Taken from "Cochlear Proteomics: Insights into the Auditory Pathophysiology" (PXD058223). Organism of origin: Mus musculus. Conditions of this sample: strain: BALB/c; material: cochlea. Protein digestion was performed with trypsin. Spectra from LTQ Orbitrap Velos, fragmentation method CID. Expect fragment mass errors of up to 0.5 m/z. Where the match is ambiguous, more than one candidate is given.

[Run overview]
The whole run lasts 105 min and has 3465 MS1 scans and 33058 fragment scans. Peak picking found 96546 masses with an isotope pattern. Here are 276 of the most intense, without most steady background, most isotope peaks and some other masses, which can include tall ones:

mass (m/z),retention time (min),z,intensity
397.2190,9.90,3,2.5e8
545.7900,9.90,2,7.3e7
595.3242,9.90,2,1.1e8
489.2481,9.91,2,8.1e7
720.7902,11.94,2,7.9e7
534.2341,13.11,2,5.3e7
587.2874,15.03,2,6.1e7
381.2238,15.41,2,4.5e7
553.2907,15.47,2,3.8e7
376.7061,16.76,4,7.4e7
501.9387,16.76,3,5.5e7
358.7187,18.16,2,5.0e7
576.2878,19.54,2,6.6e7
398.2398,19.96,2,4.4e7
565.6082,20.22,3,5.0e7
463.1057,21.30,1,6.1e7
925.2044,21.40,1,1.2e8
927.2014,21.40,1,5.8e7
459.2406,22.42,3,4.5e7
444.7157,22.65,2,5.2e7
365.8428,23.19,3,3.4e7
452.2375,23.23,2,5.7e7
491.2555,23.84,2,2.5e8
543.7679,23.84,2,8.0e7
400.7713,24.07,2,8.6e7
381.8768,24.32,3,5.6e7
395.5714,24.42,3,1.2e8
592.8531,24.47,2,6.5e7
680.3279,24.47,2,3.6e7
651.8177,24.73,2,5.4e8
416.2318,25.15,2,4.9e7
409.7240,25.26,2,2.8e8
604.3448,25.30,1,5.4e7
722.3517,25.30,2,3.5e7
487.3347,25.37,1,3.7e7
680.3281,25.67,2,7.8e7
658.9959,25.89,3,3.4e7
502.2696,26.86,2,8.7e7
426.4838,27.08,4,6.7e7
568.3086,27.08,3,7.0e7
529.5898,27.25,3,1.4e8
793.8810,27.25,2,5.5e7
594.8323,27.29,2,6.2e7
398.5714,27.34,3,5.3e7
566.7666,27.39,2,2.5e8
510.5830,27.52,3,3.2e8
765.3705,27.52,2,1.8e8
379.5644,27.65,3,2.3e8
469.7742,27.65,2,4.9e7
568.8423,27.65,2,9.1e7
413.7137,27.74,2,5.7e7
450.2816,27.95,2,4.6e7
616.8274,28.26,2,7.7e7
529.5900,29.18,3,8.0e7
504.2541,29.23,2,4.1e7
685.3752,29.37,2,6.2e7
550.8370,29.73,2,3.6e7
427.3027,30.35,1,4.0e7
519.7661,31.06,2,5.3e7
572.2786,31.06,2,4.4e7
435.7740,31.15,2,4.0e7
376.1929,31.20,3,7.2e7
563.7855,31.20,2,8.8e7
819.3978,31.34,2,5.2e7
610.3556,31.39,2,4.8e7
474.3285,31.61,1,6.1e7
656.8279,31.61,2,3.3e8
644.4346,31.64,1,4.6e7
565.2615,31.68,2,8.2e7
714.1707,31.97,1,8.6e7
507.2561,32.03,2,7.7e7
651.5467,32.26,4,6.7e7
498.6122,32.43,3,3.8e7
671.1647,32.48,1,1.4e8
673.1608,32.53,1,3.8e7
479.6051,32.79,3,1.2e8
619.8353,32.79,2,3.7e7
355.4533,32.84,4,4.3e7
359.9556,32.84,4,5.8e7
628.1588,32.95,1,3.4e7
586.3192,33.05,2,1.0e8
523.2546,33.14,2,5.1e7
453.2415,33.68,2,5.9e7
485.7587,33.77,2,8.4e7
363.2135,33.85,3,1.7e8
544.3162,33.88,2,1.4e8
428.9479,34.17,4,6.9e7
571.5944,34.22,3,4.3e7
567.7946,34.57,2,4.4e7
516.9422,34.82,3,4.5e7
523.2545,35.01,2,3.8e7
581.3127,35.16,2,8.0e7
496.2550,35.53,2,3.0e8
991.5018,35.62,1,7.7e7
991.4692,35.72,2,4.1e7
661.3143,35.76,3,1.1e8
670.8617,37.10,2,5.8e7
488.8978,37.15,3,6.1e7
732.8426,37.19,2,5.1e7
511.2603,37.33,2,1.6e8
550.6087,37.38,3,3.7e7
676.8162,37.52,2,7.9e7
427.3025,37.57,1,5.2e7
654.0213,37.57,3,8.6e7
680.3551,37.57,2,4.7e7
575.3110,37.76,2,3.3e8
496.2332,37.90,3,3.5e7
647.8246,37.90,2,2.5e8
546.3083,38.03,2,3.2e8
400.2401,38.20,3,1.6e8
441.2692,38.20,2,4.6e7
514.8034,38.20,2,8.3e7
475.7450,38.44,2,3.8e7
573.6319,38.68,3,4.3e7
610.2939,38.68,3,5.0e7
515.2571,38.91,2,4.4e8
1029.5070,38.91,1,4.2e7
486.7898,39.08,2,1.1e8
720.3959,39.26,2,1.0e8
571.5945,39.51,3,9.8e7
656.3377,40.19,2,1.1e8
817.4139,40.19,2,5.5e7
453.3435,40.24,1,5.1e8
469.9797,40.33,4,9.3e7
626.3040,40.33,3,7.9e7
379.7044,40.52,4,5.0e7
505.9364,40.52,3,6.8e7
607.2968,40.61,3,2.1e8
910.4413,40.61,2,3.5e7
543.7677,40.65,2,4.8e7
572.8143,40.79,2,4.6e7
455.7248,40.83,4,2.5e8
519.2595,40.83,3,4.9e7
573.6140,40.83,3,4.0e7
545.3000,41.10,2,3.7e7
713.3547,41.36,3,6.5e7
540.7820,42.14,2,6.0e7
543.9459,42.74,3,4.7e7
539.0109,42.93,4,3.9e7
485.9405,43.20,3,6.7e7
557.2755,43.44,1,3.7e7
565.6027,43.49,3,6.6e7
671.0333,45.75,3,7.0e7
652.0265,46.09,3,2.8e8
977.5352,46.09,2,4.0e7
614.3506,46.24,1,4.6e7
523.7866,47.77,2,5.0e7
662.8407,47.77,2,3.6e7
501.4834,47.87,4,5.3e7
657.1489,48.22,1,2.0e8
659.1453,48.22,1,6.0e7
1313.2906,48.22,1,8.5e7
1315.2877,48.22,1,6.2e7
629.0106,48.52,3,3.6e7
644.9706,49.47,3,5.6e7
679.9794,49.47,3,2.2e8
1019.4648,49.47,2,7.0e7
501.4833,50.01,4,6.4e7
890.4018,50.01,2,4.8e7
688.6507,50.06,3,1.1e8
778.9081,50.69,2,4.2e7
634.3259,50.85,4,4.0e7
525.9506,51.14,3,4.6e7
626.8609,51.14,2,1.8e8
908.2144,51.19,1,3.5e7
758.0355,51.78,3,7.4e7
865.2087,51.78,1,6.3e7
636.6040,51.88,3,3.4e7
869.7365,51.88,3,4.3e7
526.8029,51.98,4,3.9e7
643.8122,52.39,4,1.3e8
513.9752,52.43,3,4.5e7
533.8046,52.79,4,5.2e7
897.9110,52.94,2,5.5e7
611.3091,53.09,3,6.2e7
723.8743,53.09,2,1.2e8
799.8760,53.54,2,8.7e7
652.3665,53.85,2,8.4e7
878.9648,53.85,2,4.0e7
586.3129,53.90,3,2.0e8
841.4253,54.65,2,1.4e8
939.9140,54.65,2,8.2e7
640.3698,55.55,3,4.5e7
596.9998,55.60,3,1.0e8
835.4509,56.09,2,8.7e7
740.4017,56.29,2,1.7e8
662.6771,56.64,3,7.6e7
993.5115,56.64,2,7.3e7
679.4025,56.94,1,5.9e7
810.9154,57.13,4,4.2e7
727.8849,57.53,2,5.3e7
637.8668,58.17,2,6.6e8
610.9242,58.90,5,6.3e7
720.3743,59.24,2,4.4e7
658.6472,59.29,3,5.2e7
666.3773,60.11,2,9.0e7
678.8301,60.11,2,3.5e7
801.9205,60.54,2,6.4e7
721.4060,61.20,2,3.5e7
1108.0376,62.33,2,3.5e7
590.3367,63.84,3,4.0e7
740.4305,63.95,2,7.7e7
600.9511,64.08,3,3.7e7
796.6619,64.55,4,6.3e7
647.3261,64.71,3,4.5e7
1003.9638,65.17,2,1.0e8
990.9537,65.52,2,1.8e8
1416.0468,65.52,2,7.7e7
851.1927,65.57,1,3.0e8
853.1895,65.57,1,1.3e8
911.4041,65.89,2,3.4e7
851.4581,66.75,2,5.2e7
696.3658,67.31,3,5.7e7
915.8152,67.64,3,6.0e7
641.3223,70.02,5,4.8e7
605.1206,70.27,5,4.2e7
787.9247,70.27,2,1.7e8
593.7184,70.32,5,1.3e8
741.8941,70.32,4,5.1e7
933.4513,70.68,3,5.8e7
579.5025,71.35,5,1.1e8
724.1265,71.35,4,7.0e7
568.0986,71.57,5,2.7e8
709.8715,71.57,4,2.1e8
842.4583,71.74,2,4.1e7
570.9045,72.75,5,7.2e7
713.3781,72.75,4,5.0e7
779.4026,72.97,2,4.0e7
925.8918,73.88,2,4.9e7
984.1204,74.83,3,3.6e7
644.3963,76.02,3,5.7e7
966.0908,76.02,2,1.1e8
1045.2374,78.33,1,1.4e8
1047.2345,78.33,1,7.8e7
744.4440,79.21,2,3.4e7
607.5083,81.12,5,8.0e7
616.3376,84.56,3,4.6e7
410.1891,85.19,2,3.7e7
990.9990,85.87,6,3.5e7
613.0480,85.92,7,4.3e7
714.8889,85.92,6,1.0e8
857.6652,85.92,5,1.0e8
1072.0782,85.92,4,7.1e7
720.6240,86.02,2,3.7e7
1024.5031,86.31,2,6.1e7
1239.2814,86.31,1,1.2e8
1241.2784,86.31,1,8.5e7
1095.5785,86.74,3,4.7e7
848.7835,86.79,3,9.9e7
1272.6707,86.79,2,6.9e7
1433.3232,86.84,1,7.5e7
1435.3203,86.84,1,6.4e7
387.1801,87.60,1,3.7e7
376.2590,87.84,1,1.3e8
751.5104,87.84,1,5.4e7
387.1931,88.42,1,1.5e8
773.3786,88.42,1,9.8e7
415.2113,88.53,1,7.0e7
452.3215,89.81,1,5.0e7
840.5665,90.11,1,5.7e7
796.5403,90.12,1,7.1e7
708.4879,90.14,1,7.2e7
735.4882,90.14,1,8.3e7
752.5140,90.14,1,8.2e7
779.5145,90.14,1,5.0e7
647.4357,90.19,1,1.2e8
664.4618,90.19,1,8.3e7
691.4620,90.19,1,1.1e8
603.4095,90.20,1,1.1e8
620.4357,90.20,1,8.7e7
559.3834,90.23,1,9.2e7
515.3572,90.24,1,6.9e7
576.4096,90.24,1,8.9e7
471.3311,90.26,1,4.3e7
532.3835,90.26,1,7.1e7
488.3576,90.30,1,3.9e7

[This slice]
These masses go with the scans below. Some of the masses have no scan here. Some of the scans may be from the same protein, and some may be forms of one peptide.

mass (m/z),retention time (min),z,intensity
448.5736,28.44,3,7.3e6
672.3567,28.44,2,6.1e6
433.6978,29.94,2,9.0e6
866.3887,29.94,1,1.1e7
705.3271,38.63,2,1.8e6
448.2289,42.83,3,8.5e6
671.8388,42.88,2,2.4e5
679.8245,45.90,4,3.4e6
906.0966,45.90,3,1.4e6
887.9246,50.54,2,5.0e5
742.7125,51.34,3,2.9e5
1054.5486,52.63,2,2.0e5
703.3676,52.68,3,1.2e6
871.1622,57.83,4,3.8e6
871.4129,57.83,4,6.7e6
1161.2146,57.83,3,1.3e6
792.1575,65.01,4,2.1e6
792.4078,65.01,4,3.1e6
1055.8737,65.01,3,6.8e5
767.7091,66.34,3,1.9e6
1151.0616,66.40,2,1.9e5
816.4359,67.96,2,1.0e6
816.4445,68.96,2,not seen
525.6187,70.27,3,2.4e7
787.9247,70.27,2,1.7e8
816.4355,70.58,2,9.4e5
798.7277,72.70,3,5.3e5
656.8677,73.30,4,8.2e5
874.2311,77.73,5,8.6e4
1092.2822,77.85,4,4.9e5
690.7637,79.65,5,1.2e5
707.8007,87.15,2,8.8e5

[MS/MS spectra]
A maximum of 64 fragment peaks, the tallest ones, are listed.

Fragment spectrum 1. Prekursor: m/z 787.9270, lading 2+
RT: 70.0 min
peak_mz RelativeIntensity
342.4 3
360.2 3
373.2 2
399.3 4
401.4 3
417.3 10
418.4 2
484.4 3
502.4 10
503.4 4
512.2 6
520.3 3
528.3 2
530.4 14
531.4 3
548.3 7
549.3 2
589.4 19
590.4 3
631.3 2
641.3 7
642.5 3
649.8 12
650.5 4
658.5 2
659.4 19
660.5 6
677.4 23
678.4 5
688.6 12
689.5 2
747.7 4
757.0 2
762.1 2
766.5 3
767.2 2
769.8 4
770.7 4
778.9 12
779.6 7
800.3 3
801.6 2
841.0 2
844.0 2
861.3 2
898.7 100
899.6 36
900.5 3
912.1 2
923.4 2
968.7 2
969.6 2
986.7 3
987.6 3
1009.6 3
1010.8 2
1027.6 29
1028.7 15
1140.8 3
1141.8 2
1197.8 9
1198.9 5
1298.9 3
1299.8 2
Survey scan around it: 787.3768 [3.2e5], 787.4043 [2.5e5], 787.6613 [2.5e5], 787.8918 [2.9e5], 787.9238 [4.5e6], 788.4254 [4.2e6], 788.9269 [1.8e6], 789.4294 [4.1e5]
Candidates, best first:
#1 EFTGLEPIVSDVIR (99%)
Protein: Cochlin (Coch, Q62507)
Fragment annotation: 898.7: y8, 899.6: y8 13C, 1027.6: y9, 677.4: b6, 659.4: b6-H2O, 589.4: y5, 1028.7: y9 13C, 530.4: b5-H2O, 778.9: precursor-H2O^2+, 649.8: y12^2+, 688.6: y6, 502.4: y4, 417.3: b4-H2O, 1197.8: y11, 548.3: b5, 660.5: b6-H2O 13C, 1198.9: y11 13C, 678.4: b6 13C, 503.4: y4 13C, 401.4: y7^2+, 484.4: y4-H2O, 1298.9: y12, 1140.8: y10, 590.4: y5 13C, 520.3: a5, 531.4: b5-H2O 13C, 986.7: b9, 1009.6: y9-H2O, 360.2: b3-H2O, 418.4: b4-H2O 13C, 549.3: b5 13C, 968.7: b9-H2O, 1141.8: y10 13C, 1299.8: y12 13C, 1010.8: y9-H2O 13C, 689.5: y6 13C

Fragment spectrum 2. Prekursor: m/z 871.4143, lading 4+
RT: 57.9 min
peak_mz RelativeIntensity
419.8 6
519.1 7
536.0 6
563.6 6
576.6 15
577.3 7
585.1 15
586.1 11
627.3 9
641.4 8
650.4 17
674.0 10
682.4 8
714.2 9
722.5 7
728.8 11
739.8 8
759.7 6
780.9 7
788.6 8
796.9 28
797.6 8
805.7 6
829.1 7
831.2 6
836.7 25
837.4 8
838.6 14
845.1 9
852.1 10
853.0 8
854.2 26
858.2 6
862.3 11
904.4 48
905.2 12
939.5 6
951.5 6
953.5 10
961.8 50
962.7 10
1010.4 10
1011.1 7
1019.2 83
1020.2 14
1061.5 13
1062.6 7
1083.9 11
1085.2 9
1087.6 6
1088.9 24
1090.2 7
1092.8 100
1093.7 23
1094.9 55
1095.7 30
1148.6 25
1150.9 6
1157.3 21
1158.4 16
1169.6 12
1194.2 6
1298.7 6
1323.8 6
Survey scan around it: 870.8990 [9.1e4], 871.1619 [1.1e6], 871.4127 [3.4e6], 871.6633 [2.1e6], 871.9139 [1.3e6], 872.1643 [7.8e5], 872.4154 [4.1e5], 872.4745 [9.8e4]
Candidates, best first:
#1 SIVNNGHSFNVEFDDSQDN[Deamidated]AVLKGGPLSDSYR (40%)
#2 SIVNNGHSFNVEFDDSQDNAVLKGGPLSDSYR via the M+1 peak (25%)
#3 SIVNNGHSFNVEFDDSQ[Deamidated]DNAVLKGGPLSDSYR (5%)
Protein: Carbonic anhydrase 2 (Ca2, P00920), if the peptide is right
Fragment annotation, assuming the first: 1092.8: y20^2+, 1019.2: y19^2+, 1094.9: y30^3+, 961.8: y18^2+, 904.4: y17^2+, 796.9: y15^2+, 1148.6: y21-H2O^2+, 838.6: b15^2+, 1169.6: b11, 852.1: y16-H2O^2+, 627.3: y5, 845.1: b23^3+, 837.4: y7, 780.9: b14^2+, 1298.7: b12, 951.5: y9, 1323.8: b25^2+, 939.5: b9-NH3, 536.0: b10^2+, 1087.6: b20-H2O^2+

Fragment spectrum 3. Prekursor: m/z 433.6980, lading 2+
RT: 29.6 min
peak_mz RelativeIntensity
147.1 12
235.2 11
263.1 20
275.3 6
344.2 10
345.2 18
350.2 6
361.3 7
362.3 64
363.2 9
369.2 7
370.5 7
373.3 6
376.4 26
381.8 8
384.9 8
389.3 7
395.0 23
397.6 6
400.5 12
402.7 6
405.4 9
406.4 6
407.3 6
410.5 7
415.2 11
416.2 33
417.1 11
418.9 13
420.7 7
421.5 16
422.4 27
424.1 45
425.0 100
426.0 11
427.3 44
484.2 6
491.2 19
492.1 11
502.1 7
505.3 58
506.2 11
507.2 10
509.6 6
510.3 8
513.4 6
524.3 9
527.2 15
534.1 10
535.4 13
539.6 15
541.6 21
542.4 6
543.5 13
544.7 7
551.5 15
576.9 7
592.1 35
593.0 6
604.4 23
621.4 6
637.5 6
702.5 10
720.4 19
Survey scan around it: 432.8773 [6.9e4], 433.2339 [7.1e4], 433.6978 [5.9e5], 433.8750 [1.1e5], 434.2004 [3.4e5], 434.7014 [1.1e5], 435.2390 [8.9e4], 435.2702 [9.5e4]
Candidates, best first:
#1 DFLESQQ (95%)
Protein: Cochlin (Coch, Q62507)
Fragment annotation: 425.0: precursor-H2O^2+, 362.3: y3, 505.3: b4, 592.1: b5, 376.4: b3, 604.4: y5, 263.1: b2, 491.2: y4, 720.4: b6, 345.2: y3-NH3, 147.1: y1, 235.2: a2, 506.2: b4 13C, 344.2: y3-H2O, 363.2: y3 13C, 593.0: b5 13C, 275.3: y2

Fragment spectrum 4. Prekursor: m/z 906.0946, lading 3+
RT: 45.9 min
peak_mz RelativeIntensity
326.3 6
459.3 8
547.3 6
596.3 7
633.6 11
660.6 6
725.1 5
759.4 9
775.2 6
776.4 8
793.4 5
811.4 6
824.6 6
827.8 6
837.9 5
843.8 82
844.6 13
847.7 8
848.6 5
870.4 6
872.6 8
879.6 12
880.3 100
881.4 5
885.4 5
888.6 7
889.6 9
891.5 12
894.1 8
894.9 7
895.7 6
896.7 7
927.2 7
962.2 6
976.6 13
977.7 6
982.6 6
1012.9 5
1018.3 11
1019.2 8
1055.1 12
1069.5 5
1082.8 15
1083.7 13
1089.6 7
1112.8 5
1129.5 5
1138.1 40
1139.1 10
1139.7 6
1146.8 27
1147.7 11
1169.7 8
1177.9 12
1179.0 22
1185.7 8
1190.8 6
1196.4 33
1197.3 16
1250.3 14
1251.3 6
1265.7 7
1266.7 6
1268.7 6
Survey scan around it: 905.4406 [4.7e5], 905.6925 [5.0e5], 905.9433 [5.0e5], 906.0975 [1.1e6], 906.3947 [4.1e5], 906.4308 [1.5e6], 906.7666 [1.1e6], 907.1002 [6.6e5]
Candidates, best first:
#1 TSHVQEEQTEVEETIEATKAEEAK (99%)
Protein: Neurofilament light polypeptide (Nefl, P08551)
Fragment annotation: 843.8: y22^3+, 1196.4: y21^2+, 1146.8: y20^2+, 1082.8: y19^2+, 1250.3: b22^2+, 976.6: y9, 1018.3: y18^2+, 889.6: y16^2+, 1169.7: b10, 459.3: y4-NH3, 872.6: y23^3+, 776.4: y7, 1185.7: b21^2+, 1089.6: y10, 547.3: y5, 977.7: y9 13C, 1268.7: b11, 326.3: b3, 1190.8: y11, 811.4: b7, 793.4: b7-H2O, 725.1: y13^2+

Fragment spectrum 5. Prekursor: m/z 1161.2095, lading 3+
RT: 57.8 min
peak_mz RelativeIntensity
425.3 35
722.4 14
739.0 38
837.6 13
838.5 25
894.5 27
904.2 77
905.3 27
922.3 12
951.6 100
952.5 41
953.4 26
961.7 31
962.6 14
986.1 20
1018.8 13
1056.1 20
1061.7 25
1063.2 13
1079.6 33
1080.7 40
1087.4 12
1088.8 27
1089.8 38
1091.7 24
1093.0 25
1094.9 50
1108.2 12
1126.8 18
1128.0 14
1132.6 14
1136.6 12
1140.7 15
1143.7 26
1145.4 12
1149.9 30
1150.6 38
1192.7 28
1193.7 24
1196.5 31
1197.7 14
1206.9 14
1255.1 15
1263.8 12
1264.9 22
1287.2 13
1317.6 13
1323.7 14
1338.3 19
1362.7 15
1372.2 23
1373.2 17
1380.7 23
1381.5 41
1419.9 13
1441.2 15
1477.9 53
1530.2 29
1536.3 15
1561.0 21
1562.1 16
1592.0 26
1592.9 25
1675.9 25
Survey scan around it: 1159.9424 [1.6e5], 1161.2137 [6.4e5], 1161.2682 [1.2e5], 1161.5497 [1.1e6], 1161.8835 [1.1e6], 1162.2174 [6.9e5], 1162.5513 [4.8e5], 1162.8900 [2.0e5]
Candidates, best first:
#1 SIVNNGHSFNVEFDDSQDNAVLKGGPLSDSYR (99%)
Protein: Carbonic anhydrase 2 (Ca2, P00920)
Fragment annotation: 951.6: y9, 904.2: y17^2+, 1477.9: y27^2+, 1094.9: y30^3+, 952.5: y9 13C, 739.0: y14^2+, 425.3: y3, 1079.6: y10, 961.7: y18^2+, 1192.7: y11, 894.5: y8, 1592.0: y29^2+, 1093.0: y20^2+, 1675.9: b15, 838.5: b15^2+, 1061.7: y29^3+ or y10-H2O, 1193.7: y11 13C, 1380.7: y25^2+, 1362.7: y13 or b26-H2O^2+, 1206.9: y22^2+, 722.4: b7, 837.6: y7, 1263.8: y23^2+, 1136.6: b21-H2O^2+

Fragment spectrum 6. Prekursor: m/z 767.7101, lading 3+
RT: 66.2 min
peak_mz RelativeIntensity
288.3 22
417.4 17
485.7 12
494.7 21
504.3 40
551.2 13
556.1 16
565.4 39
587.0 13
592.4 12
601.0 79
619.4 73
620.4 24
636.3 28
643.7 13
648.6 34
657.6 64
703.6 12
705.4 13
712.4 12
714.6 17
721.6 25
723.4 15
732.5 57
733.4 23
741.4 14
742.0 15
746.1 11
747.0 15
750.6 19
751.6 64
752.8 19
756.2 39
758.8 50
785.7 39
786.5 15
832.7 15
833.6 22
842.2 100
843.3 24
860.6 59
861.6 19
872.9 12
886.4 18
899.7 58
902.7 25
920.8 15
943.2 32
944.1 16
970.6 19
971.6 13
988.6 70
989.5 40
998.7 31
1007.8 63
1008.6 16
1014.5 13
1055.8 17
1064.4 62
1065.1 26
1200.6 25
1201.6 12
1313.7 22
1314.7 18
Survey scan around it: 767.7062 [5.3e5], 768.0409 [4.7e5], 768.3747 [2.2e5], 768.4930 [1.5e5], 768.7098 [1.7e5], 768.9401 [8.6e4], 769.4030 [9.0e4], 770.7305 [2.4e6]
Candidates, best first:
#1 HQADIASYQDAIQQLDSELR (99%)
Protein: Neurofilament heavy polypeptide (Nefh, P19246)
Fragment annotation: 842.2: b15^2+, 601.0: b11^2+, 619.4: y5, 988.6: y8, 657.6: b12^2+, 1007.8: b18^2+, 1064.4: b19^2+, 860.6: y7, 899.7: b16^2+, 732.5: y6, 989.5: y8 13C, 504.3: y4, 565.4: b10^2+ or b5, 785.7: b14^2+, 943.2: b17^2+, 998.7: b18-H2O^2+, 636.3: b6, 721.6: b13^2+, 1200.6: b11, 620.4: y5 13C, 733.4: y6 13C, 1313.7: b12, 288.3: y2, 861.6: y7 13C, 970.6: y8-H2O, 886.4: b8, 1314.7: b12 13C, 417.4: y3, 723.4: b7, 1014.5: b9, 587.0: y10^2+, 971.6: y8-H2O 13C, 705.4: b7-H2O, 712.4: b13-H2O^2+, 1201.6: b11 13C

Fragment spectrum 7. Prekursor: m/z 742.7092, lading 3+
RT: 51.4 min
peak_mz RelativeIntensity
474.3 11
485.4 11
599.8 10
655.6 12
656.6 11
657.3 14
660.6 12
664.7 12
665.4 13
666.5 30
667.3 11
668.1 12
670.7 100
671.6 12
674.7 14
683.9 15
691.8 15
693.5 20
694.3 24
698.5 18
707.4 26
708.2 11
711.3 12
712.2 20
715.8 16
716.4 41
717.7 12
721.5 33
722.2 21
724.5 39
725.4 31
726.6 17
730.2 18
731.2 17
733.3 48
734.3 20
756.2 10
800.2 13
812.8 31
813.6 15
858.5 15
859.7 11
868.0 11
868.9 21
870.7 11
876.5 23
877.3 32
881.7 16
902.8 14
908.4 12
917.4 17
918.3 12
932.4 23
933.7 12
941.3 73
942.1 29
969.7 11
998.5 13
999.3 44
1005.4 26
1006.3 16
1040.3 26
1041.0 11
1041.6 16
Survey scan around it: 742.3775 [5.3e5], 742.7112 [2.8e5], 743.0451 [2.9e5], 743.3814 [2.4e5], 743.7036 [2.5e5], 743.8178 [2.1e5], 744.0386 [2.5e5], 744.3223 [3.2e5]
Candidates, best first:
#1 SEKEQLQ[Deamidated]ALNDRFAGYIDK (45%)
#2 SEKEQ[Deamidated]LQALNDRFAGYIDK (30%)
#3 SEKEQLQALNDRFAGYIDK via the M+1 peak (20%)
Protein: Neurofilament heavy polypeptide (Nefh, P19246)
Fragment annotation, assuming the first: 670.7: y17^3+, 941.3: y16^2+, 877.3: y15^2+, 812.8: y14^2+, 666.5: y6, 707.4: b12^2+, 691.8: y12^2+, 474.3: b4, 667.3: y6 13C, 599.8: y10^2+

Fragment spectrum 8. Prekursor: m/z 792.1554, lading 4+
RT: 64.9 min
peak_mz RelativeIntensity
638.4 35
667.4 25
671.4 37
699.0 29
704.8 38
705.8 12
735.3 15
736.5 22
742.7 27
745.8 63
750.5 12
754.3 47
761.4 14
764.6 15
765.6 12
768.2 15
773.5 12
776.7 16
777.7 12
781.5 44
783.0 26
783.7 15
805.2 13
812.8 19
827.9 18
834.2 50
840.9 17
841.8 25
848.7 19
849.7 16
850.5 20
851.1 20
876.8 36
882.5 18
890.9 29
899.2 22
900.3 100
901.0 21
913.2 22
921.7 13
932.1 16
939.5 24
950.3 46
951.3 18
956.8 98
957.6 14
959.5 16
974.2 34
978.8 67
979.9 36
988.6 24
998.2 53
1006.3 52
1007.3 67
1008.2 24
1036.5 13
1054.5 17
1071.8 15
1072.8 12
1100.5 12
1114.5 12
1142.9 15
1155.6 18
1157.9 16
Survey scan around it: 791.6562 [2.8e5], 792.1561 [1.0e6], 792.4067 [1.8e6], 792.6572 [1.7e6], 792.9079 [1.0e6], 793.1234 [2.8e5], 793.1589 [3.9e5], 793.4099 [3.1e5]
Candidates, best first:
#1 NVFGPIRDSPNKNFLVIVTDGQSYDDVR (90%)
Protein: Cochlin (Coch, Q62507)
Fragment annotation: 900.3: b16^2+, 956.8: b17^2+, 998.2: b27^3+, 1006.3: b18^2+, 834.2: b23^3+, 754.3: y6, 671.4: b18^3+, 638.4: b17^3+, 667.4: y5, 939.5: y8, 850.5: b15^2+, 1155.6: y10, 882.5: y7, 1054.5: y9, 1142.9: b21^2+, 1114.5: b20^2+

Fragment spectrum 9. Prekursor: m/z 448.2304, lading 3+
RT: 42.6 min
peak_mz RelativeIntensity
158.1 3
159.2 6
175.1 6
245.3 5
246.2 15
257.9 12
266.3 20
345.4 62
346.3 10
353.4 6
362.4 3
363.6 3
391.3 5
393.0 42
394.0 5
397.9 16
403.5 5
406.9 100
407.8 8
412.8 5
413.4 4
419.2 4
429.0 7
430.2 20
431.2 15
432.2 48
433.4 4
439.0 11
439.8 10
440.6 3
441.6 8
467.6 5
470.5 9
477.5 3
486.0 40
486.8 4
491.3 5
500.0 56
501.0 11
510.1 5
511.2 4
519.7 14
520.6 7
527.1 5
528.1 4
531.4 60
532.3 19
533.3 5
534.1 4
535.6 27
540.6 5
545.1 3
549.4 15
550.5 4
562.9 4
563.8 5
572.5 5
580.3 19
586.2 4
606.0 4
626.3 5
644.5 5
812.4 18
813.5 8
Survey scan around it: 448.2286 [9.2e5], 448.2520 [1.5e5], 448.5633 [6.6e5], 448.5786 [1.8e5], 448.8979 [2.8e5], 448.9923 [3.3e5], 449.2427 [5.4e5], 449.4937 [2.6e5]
Candidates, best first:
#1 GLSSQDHSVSGLR (95%)
Protein: DNA-dependent metalloprotease SPRTN (Sprtn, G3X912)
Fragment annotation: 406.9: b8^2+, 345.4: y3, 531.4: y5, 500.0: y9^2+ or b10^2+, 432.2: y4, 266.3: y5^2+, 532.3: y5 13C, 812.4: b8, 397.9: b8-H2O^2+, 813.5: b8 13C, 175.1: y1

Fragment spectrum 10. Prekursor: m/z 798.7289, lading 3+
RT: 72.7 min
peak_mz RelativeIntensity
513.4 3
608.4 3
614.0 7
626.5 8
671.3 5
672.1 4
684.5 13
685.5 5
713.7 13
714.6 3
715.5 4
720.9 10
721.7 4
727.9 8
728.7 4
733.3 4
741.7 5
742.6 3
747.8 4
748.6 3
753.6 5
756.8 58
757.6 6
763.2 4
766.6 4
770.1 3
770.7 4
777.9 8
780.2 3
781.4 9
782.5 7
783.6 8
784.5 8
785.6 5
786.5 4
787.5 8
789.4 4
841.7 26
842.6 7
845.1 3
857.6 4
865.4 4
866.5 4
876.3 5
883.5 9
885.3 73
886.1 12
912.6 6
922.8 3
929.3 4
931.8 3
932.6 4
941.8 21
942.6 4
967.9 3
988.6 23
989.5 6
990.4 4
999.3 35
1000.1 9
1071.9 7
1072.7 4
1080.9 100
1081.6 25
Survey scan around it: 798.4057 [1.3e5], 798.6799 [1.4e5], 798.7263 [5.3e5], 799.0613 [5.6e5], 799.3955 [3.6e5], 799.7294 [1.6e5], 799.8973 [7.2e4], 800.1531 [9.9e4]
Candidates, best first:
#1 SFYDLSAVGLDGEKIDFNTFR (99%)
Protein: Glutathione peroxidase (Gpx2, A0A0R4J111)
Fragment annotation: 1080.9: y19^2+, 885.3: y16^2+, 756.8: y13^2+, 999.3: y18^2+, 841.7: y15^2+, 941.8: y17^2+, 684.5: y5, 720.9: y19^3+, 883.5: b8, 626.5: b5, 912.6: y7, 608.4: b5-H2O, 513.4: b4

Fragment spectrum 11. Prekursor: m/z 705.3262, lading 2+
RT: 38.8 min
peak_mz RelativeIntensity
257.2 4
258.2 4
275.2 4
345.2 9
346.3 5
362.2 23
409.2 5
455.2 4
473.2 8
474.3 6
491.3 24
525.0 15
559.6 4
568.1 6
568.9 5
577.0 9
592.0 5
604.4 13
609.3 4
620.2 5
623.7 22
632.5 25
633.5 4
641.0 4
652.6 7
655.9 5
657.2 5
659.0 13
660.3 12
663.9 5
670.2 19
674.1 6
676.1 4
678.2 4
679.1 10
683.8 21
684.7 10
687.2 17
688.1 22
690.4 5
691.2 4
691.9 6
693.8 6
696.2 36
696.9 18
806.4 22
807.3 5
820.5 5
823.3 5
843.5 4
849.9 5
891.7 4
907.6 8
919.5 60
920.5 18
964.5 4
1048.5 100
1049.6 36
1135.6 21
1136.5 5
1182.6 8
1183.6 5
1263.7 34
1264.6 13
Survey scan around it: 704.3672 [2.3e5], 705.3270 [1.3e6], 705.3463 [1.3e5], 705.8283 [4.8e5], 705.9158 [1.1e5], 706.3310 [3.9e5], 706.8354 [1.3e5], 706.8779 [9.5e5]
Candidates, best first:
#1 [Carbamidomethyl]-GIC[Carbamidomethyl]RDFLESQQ (45%)
#2 GIC[Carbamidomethyl]RD[Carbamidomethyl]FLESQQ (20%)
Protein: Cochlin (Coch, Q62507), if the peptide is right
Fragment annotation, assuming the first: 1048.5: b8, 919.5: b7, 1049.6: b8 13C, 696.2: precursor-H2O^2+, 1263.7: b10, 632.5: b10^2+, 491.3: y4, 362.2: y3, 806.4: b6, 1135.6: b9, 920.5: b7 13C, 525.0: b8^2+, 604.4: y5, 1264.6: b10 13C, 345.2: y3-NH3, 1182.6: y9, 473.2: y4-H2O, 1183.6: y9 13C, 1136.5: b9 13C, 807.3: b6 13C, 257.2: y2-H2O, 275.2: y2

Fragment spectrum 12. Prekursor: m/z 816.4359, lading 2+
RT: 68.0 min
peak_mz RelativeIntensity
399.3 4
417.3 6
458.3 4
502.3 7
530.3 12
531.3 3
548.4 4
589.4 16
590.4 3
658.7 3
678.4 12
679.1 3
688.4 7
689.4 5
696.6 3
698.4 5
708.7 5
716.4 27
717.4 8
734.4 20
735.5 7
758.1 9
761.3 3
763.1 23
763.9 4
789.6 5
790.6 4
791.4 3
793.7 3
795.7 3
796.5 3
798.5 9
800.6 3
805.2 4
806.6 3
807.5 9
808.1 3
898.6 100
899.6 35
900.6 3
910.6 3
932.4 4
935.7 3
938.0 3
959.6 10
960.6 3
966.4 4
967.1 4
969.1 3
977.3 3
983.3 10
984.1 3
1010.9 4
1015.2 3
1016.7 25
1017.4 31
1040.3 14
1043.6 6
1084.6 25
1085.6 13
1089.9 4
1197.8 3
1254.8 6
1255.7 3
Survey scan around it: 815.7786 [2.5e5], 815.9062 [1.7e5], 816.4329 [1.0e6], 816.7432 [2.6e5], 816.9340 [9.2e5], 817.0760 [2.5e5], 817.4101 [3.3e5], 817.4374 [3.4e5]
Against scan 1, this peptide measures about 57.02 Da heavier. Recurring here: scan 1's b5, y4, y5, y6 and y8. Moved by the same mass: that scan's b6 to 734.4, b9 to 1043.6, y9 to 1084.6, y10 to 1197.8, y11 to 1254.8.
Candidates, best first:
#1 EFTGLE[Carbamidomethyl]PIVSDVIR (90%)
Protein: Cochlin (Coch, Q62507)
Fragment annotation: 898.6: y8, 899.6: y8 13C, 716.4: b6-H2O, 1084.6: y9, 734.4: b6, 589.4: y5, 1085.6: y9 13C, 530.3: b5-H2O, 678.4: y12^2+, 807.5: precursor-H2O^2+, 688.4: y6, 735.5: b6 13C, 502.3: y4, 417.3: b4-H2O, 1254.8: y11, 1043.6: b9, 548.4: b5, 590.4: y5 13C, 1255.7: y11 13C, 1197.8: y10

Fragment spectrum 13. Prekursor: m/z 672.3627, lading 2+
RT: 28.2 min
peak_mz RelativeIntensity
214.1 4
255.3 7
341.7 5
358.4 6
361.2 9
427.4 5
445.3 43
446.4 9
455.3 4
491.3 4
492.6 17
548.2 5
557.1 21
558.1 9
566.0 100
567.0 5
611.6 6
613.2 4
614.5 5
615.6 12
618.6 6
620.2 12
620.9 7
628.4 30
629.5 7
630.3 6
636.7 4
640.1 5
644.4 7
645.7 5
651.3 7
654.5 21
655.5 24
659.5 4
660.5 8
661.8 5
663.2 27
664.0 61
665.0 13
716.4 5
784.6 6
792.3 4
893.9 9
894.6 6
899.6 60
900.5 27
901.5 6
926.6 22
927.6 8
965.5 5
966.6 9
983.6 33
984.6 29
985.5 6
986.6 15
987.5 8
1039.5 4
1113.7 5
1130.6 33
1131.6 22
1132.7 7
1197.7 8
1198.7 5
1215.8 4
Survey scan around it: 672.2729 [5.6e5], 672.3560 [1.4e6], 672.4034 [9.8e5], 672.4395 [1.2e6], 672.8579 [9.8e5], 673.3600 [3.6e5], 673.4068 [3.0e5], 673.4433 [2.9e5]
Candidates, best first:
#1 NVFGPIRDSPNK (90%)
Protein: Cochlin (Coch, Q62507)
Fragment annotation: 566.0: y10^2+, 899.6: b8, 445.3: y4, 1130.6: y10, 983.6: y9, 628.4: b6, 900.5: b8 13C, 663.2: precursor-H2O^2+, 1131.6: y10 13C, 926.6: y8, 557.1: y10-H2O^2+, 492.6: y9^2+, 986.6: b9, 615.6: y11^2+, 966.6: y9-NH3, 446.4: y4 13C, 361.2: b3, 987.5: b9 13C, 1197.7: b11, 927.6: y8 13C, 629.5: b6 13C, 358.4: y3, 784.6: b7, 716.4: y6, 965.5: y9-H2O, 1113.7: y10-NH3, 1198.7: b11 13C, 214.1: b2

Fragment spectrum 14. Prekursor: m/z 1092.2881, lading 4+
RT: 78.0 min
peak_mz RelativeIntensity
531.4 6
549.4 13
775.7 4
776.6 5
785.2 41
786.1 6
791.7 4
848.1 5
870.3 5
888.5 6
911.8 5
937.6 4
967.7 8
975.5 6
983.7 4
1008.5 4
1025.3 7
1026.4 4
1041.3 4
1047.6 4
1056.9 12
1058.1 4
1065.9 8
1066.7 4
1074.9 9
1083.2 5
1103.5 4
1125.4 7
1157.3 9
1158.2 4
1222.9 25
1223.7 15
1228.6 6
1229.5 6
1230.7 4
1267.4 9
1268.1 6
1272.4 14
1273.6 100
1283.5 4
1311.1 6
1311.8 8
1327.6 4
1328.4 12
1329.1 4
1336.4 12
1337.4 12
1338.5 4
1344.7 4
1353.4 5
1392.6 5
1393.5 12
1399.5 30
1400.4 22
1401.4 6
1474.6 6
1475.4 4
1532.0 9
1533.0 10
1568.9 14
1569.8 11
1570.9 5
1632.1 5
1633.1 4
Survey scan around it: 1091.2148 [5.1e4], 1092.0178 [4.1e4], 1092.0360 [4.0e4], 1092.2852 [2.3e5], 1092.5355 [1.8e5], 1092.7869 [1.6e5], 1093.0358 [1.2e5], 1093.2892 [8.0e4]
Candidates, best first:
#1 SGYKIPELSQSLDYIQVMTYDLHDPKDGYTGENSPLYK via the M+1 peak (50%)
#2 SGYKIPELSQSLDYIQVMTYDLHDPKDGYTGEN[Deamidated]SPLYK (45%)
Protein: Chitinase-like protein 3 (Chil3, O35744)
Fragment annotation, assuming the first: 1273.6: b22^2+, 785.2: y14^2+, 1399.5: b24^2+, 1222.9: y21^2+, 1568.9: y14, 1272.4: y22^2+, 549.4: b5, 1336.4: y23^2+, 1569.8: y14 13C, 1157.3: y20^2+, 1532.0: y26^2+, 1065.9: b28^3+, 967.7: y17^2+, 975.5: b9, 1228.6: y11, 1229.5: y11 13C, 531.4: b5-H2O, 888.5: b8, 1392.6: y24^2+, 848.1: b15^2+, 1103.5: b10, 1008.5: y9

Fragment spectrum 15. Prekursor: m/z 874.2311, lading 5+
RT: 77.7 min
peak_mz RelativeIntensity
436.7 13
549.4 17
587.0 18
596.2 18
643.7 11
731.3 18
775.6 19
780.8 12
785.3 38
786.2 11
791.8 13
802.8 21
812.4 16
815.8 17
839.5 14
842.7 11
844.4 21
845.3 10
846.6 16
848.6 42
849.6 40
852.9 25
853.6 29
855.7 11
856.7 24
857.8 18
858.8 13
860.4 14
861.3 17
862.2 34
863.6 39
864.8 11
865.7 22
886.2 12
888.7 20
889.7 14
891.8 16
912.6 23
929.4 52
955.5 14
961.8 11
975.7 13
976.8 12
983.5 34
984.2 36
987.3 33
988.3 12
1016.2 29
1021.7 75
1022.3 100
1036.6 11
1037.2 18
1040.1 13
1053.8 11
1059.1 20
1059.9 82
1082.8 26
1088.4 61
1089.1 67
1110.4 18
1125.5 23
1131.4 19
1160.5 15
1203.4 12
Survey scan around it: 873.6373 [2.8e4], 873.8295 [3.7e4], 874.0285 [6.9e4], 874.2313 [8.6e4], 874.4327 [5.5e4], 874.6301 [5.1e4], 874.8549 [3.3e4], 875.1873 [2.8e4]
Candidates, best first:
#1 SGYKIPELSQSLDYIQVMTYDLHDPKDGYTGENSPLYK via the M+2 peak (30%)
#2 SGYKIPELSQ[Deamidated]SLDYIQVMTYDLHDPKDGYTGENSPLYK via the M+1 peak (15%)
#3 SGYKIPELSQSLDYIQVMTYDLHDPKDGYTGEN[Deamidated]SPLYK via the M+1 peak (10%)
Protein: Chitinase-like protein 3 (Chil3, O35744), if the peptide is right
Fragment annotation, assuming the first: 1021.7: y26^3+, 1088.4: y28^3+, 983.5: y25^3+, 888.7: b8, 775.6: b7, 549.4: b5, 889.7: b8 13C

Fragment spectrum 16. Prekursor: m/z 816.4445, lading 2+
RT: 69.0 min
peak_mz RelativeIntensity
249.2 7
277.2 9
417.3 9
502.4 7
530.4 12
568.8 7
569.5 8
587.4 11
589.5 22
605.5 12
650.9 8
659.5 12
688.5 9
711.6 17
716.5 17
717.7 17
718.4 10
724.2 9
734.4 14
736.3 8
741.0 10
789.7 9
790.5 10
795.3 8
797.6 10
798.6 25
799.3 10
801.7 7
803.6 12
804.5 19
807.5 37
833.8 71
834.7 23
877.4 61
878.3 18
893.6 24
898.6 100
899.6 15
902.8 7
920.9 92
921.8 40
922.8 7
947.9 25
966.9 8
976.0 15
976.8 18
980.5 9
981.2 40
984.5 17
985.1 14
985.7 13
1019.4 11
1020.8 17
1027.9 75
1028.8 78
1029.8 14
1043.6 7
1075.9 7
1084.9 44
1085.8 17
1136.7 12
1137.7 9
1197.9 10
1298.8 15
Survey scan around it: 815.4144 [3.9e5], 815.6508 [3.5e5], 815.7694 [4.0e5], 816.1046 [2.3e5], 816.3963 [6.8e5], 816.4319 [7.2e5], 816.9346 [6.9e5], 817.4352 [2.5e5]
Candidates, best first:
#1 E[Carbamidomethyl]FTGLEPIVSDVIR (45%)
#2 [Carbamidomethyl]-EFTGLEPIVSDVIR (20%)
#3 EFTGLE[Carbamidomethyl]PIVSDVIR (5%)
Protein: Cochlin (Coch, Q62507), if the peptide is right
Fragment annotation, assuming the first: 898.6: y8, 1027.9: y9, 807.5: precursor-H2O^2+, 589.5: y5, 716.5: b6-H2O, 1298.8: y12, 899.6: y8 13C, 734.4: b6, 605.5: b5, 587.4: b5-H2O, 1197.9: y11, 688.5: y6, 417.3: b3-H2O, 502.4: y4, 1043.6: b9, 801.7: y7

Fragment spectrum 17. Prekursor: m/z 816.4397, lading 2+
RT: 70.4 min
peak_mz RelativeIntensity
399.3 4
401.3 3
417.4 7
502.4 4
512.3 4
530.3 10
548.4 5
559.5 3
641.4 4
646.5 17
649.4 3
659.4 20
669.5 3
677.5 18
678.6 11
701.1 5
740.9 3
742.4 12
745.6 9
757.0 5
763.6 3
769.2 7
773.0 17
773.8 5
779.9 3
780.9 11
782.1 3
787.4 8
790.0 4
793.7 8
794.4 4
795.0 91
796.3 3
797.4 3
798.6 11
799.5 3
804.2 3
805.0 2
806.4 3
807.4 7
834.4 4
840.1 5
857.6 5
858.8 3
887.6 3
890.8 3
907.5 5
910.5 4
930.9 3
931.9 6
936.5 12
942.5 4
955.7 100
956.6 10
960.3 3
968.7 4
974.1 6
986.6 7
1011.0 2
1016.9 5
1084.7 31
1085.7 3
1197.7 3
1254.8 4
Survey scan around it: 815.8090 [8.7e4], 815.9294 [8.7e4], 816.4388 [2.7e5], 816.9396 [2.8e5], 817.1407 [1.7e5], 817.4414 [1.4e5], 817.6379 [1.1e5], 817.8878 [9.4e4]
The same precursor as scan 12, but 2 min later. A modification may sit on another residue here, which would move the fragments between the two sites. Recurring here: scan 12's b5, y9, y10 and y11.
Candidates, best first:
#1 EFTGLEPIVSD[Carbamidomethyl]VIR (70%)
Protein: Cochlin (Coch, Q62507), if the peptide is right
Fragment annotation: 955.7: y8, 1084.7: y9, 659.4: b6-H2O, 677.5: b6, 646.5: y5, 530.3: b5-H2O, 956.6: y8 13C, 745.6: y6, 986.6: b9, 417.4: b4-H2O, 548.4: b5, 1254.8: y11, 968.7: b9-H2O, 559.5: y4, 1197.7: y10, 649.4: a6, 1085.7: y9 13C, 887.6: b8

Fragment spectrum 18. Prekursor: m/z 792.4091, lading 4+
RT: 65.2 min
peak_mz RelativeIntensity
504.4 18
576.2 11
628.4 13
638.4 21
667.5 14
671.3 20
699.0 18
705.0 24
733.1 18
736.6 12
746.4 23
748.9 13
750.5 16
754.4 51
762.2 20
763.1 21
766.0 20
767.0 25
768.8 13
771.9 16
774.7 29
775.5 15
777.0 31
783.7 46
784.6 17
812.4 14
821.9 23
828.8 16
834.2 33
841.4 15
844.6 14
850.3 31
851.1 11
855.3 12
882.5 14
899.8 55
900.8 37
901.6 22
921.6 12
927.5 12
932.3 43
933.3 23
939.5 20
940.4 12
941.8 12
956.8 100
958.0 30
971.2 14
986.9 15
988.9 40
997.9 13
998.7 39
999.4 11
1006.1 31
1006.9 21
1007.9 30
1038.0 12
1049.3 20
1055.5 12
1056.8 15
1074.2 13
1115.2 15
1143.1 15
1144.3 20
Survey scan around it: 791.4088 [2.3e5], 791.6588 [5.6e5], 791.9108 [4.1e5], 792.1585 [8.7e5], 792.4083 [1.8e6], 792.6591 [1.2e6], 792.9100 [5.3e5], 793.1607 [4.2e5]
Candidates, best first:
#1 NVFGPIRDSPNKNFLVIVTDGQSYDDVR via the M+1 peak (45%)
#2 NVFGPIRDSPNKN[Deamidated]FLVIVTDGQSYDDVR (30%)
#3 NVFGPIRDSPN[Deamidated]KNFLVIVTDGQSYDDVR (20%)
Protein: Cochlin (Coch, Q62507)
Fragment annotation, assuming the first: 956.8: b17^2+, 899.8: b16^2+, 754.4: y6, 834.2: b23^3+, 1006.1: b18^2+, 850.3: b15^2+, 939.5: y8, 504.4: y4, 1056.8: b19^2+, 882.5: y7 or b8-NH3, 667.5: y5, 628.4: b6, 940.4: y8 13C

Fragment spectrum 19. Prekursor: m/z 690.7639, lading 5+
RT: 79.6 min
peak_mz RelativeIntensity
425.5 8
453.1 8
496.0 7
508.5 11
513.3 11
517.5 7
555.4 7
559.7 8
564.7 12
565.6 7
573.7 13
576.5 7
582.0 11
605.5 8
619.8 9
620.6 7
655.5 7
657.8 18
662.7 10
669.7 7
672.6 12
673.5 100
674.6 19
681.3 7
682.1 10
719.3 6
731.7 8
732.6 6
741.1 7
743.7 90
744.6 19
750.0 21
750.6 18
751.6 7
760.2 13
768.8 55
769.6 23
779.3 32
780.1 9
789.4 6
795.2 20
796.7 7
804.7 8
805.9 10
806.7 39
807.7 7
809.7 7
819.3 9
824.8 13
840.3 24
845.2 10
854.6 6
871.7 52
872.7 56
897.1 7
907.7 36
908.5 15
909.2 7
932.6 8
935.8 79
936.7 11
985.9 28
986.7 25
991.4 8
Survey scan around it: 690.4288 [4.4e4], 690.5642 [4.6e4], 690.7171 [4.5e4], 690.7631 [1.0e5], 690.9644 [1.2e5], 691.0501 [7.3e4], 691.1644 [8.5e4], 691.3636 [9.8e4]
Candidates, best first:
#1 GPAAAAHDAGITIFSVGVAWAPLDDLRDMASKPK via the M+1 peak (85%)
Protein: Cochlin (Coch, Q62507)
Fragment annotation: 743.7: y13^2+, 768.8: b17^2+ or y21^3+, 907.7: y16^2+, 985.9: y18^2+, 513.3: y5-NH3, 819.3: b10

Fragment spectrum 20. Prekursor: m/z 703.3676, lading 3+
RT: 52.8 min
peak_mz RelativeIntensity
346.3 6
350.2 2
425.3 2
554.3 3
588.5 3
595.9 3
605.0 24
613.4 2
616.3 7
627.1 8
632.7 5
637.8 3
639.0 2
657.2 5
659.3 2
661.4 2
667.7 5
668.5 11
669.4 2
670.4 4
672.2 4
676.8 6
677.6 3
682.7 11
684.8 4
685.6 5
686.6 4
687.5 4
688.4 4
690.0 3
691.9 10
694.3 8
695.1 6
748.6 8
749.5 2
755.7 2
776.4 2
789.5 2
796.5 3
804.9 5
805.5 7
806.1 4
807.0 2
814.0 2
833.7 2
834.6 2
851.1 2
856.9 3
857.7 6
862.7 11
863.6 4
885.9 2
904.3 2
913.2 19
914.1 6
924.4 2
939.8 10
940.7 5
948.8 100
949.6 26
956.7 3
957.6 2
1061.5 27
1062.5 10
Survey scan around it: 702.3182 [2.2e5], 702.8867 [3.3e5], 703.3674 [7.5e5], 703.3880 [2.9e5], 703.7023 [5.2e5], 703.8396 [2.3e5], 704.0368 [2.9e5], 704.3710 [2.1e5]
Candidates, best first:
#1 VIATDINESKLQELESYR (99%)
Protein: Dehydrogenase/reductase SDR family member 6 (Bdh2, Q8JZV9)
Fragment annotation: 948.8: y16^2+, 913.2: y15^2+, 862.7: y14^2+, 682.7: y11-H2O^2+ or y11-NH3^2+, 939.8: y16-H2O^2+ or y16-NH3^2+, 627.1: y10^2+, 554.3: y4, 613.4: b6, 425.3: y3, 924.4: y7

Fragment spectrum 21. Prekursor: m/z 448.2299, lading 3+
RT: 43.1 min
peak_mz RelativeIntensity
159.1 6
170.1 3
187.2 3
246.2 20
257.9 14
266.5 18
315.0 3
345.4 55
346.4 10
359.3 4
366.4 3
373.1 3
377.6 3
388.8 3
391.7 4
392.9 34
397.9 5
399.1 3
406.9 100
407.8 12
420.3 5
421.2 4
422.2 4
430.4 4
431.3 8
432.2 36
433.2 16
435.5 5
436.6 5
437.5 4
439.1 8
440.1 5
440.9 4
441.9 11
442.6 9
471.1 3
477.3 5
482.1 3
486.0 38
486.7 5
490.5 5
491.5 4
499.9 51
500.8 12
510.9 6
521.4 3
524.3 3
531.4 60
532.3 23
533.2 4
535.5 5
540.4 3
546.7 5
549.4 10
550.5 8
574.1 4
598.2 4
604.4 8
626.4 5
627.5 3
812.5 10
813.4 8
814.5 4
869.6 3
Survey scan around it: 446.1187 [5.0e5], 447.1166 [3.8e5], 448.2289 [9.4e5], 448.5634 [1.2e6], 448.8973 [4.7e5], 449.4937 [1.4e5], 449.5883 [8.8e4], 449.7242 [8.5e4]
Same precursor as scan 9. Shared peaks include scan 9's b8, b8^2+, y3, y4, y5 and y5^2+.
Candidates, best first:
#1 GLSSQDHSVSGLR (85%)
Protein: DNA-dependent metalloprotease SPRTN (Sprtn, G3X912)
Fragment annotation: 406.9: b8^2+, 531.4: y5, 345.4: y3, 499.9: y9^2+ or b10^2+, 432.2: y4, 532.3: y5 13C, 266.5: y5^2+, 812.5: b8, 442.6: precursor-H2O^3+

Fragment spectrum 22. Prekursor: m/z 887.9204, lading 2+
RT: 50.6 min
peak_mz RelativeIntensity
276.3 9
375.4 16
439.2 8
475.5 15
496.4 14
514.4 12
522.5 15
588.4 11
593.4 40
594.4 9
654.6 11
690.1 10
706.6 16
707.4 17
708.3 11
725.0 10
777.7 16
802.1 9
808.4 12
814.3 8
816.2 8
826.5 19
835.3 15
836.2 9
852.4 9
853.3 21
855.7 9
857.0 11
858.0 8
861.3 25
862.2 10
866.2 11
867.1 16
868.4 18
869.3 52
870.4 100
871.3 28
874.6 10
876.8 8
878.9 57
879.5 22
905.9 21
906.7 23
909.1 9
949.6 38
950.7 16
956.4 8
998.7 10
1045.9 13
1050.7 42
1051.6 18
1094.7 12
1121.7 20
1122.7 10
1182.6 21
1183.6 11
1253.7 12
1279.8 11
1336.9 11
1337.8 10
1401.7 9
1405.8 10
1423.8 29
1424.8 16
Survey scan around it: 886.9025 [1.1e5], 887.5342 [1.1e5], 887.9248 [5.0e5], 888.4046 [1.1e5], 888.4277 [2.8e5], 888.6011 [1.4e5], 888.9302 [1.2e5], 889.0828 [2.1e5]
Candidates, best first:
#1 [Carbamidomethyl]-YMSGGTATGDAIAFTVR (65%)
#2 YM[Carbamidomethyl]SGGTATGDAIAFTVR (10%)
Protein: Cochlin (Coch, Q62507), if the peptide is right
Fragment annotation, assuming the first: 878.9: precursor-H2O^2+, 1050.7: y10, 593.4: y5, 949.6: y9, 1423.8: y15, 1182.6: b12, 1121.7: y11, 826.5: b8, 1051.6: y10 13C, 707.4: b7-H2O, 1424.8: y15 13C, 706.6: y6, 777.7: y7, 375.4: y3, 950.7: y9 13C, 475.5: y9^2+, 522.5: y4, 496.4: b4, 1253.7: b13, 808.4: b8-H2O, 1279.8: y13, 1183.6: b12 13C, 1336.9: y14, 1405.8: y15-H2O, 1122.7: y11 13C, 874.6: y8-H2O, 1337.8: y14 13C, 594.4: y5 13C, 439.2: b3

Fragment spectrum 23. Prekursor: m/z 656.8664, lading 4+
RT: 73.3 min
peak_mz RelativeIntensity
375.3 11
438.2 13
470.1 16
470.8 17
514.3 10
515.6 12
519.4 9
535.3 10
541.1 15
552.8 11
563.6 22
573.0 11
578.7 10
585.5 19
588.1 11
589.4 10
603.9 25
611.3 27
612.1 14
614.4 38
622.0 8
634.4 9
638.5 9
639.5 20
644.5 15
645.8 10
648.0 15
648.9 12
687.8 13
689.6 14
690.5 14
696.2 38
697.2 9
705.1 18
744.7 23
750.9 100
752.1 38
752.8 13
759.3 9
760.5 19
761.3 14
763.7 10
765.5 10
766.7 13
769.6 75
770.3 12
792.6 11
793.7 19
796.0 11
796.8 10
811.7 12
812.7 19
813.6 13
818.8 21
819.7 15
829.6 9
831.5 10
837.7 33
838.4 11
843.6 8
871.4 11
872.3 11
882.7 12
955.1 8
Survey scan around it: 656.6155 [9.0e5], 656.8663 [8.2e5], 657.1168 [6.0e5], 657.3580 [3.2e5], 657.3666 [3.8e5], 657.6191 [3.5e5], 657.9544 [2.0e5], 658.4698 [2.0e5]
Candidates, best first: no confident match

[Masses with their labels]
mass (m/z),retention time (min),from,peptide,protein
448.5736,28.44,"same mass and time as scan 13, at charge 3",NVFGPIRDSPNK,Coch
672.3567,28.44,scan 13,NVFGPIRDSPNK,Coch
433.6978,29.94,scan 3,DFLESQQ,Coch
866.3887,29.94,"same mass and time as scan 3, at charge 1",DFLESQQ,Coch
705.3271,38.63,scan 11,[Carbamidomethyl]-GIC[Carbamidomethyl]RDFLESQQ (only a guess),"Coch, if the peptide is right"
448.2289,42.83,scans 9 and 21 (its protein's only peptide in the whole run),GLSSQDHSVSGLR,Sprtn (rests on one peptide)
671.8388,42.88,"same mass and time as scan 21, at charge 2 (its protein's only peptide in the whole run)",GLSSQDHSVSGLR,Sprtn (rests on one peptide)
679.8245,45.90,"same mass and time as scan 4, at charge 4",TSHVQEEQTEVEETIEATKAEEAK,Nefl
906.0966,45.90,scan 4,TSHVQEEQTEVEETIEATKAEEAK,Nefl
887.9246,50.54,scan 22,[Carbamidomethyl]-YMSGGTATGDAIAFTVR (uncertain),"Coch, if the peptide is right"
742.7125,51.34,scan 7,SEKEQLQ[Deamidated]ALNDRFAGYIDK (modification uncertain),Nefh
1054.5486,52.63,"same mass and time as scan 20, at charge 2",VIATDINESKLQELESYR,Bdh2
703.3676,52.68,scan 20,VIATDINESKLQELESYR,Bdh2
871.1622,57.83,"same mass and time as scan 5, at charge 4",SIVNNGHSFNVEFDDSQDNAVLKGGPLSDSYR,Ca2
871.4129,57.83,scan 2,SIVNNGHSFNVEFDDSQDN[Deamidated]AVLKGGPLSDSYR (only a guess),"Ca2, if the peptide is right"
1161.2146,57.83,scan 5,SIVNNGHSFNVEFDDSQDNAVLKGGPLSDSYR,Ca2
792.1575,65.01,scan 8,NVFGPIRDSPNKNFLVIVTDGQSYDDVR,Coch
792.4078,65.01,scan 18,NVFGPIRDSPNKNFLVIVTDGQSYDDVR via the M+1 peak (uncertain),Coch
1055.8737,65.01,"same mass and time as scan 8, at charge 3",NVFGPIRDSPNKNFLVIVTDGQSYDDVR,Coch
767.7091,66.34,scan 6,HQADIASYQDAIQQLDSELR,Nefh
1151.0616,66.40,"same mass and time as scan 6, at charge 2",HQADIASYQDAIQQLDSELR,Nefh
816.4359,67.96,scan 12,EFTGLE[Carbamidomethyl]PIVSDVIR,Coch
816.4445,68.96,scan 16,E[Carbamidomethyl]FTGLEPIVSDVIR (only a guess),"Coch, if the peptide is right"
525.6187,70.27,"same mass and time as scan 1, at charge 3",EFTGLEPIVSDVIR,Coch
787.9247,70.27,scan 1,EFTGLEPIVSDVIR,Coch
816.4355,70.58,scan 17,EFTGLEPIVSD[Carbamidomethyl]VIR (uncertain),"Coch, if the peptide is right"
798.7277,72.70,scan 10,SFYDLSAVGLDGEKIDFNTFR,Gpx2
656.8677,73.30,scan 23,unknown,-
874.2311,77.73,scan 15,SGYKIPELSQSLDYIQVMTYDLHDPKDGYTGENSPLYK via the M+2 peak (only a guess),"Chil3, if the peptide is right"
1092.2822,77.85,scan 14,SGYKIPELSQSLDYIQVMTYDLHDPKDGYTGENSPLYK via the M+1 peak (uncertain),Chil3
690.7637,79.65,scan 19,GPAAAAHDAGITIFSVGVAWAPLDDLRDMASKPK via the M+1 peak,Coch
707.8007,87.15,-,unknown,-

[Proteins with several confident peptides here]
- Scans 1, 3, 8, 12, 13, 18 and 19: 5 peptides of Cochlin (Coch, Q62507). These scans cover residues 458-519, 528-541 and 546-552 of its 552 residues. Scans 11, 16, 17 and 22 may belong here too.
- Scans 6 and 7: 2 peptides of Neurofilament heavy polypeptide (Nefh, P19246). These scans cover residues 94-112 and 351-370 of its 1090 residues.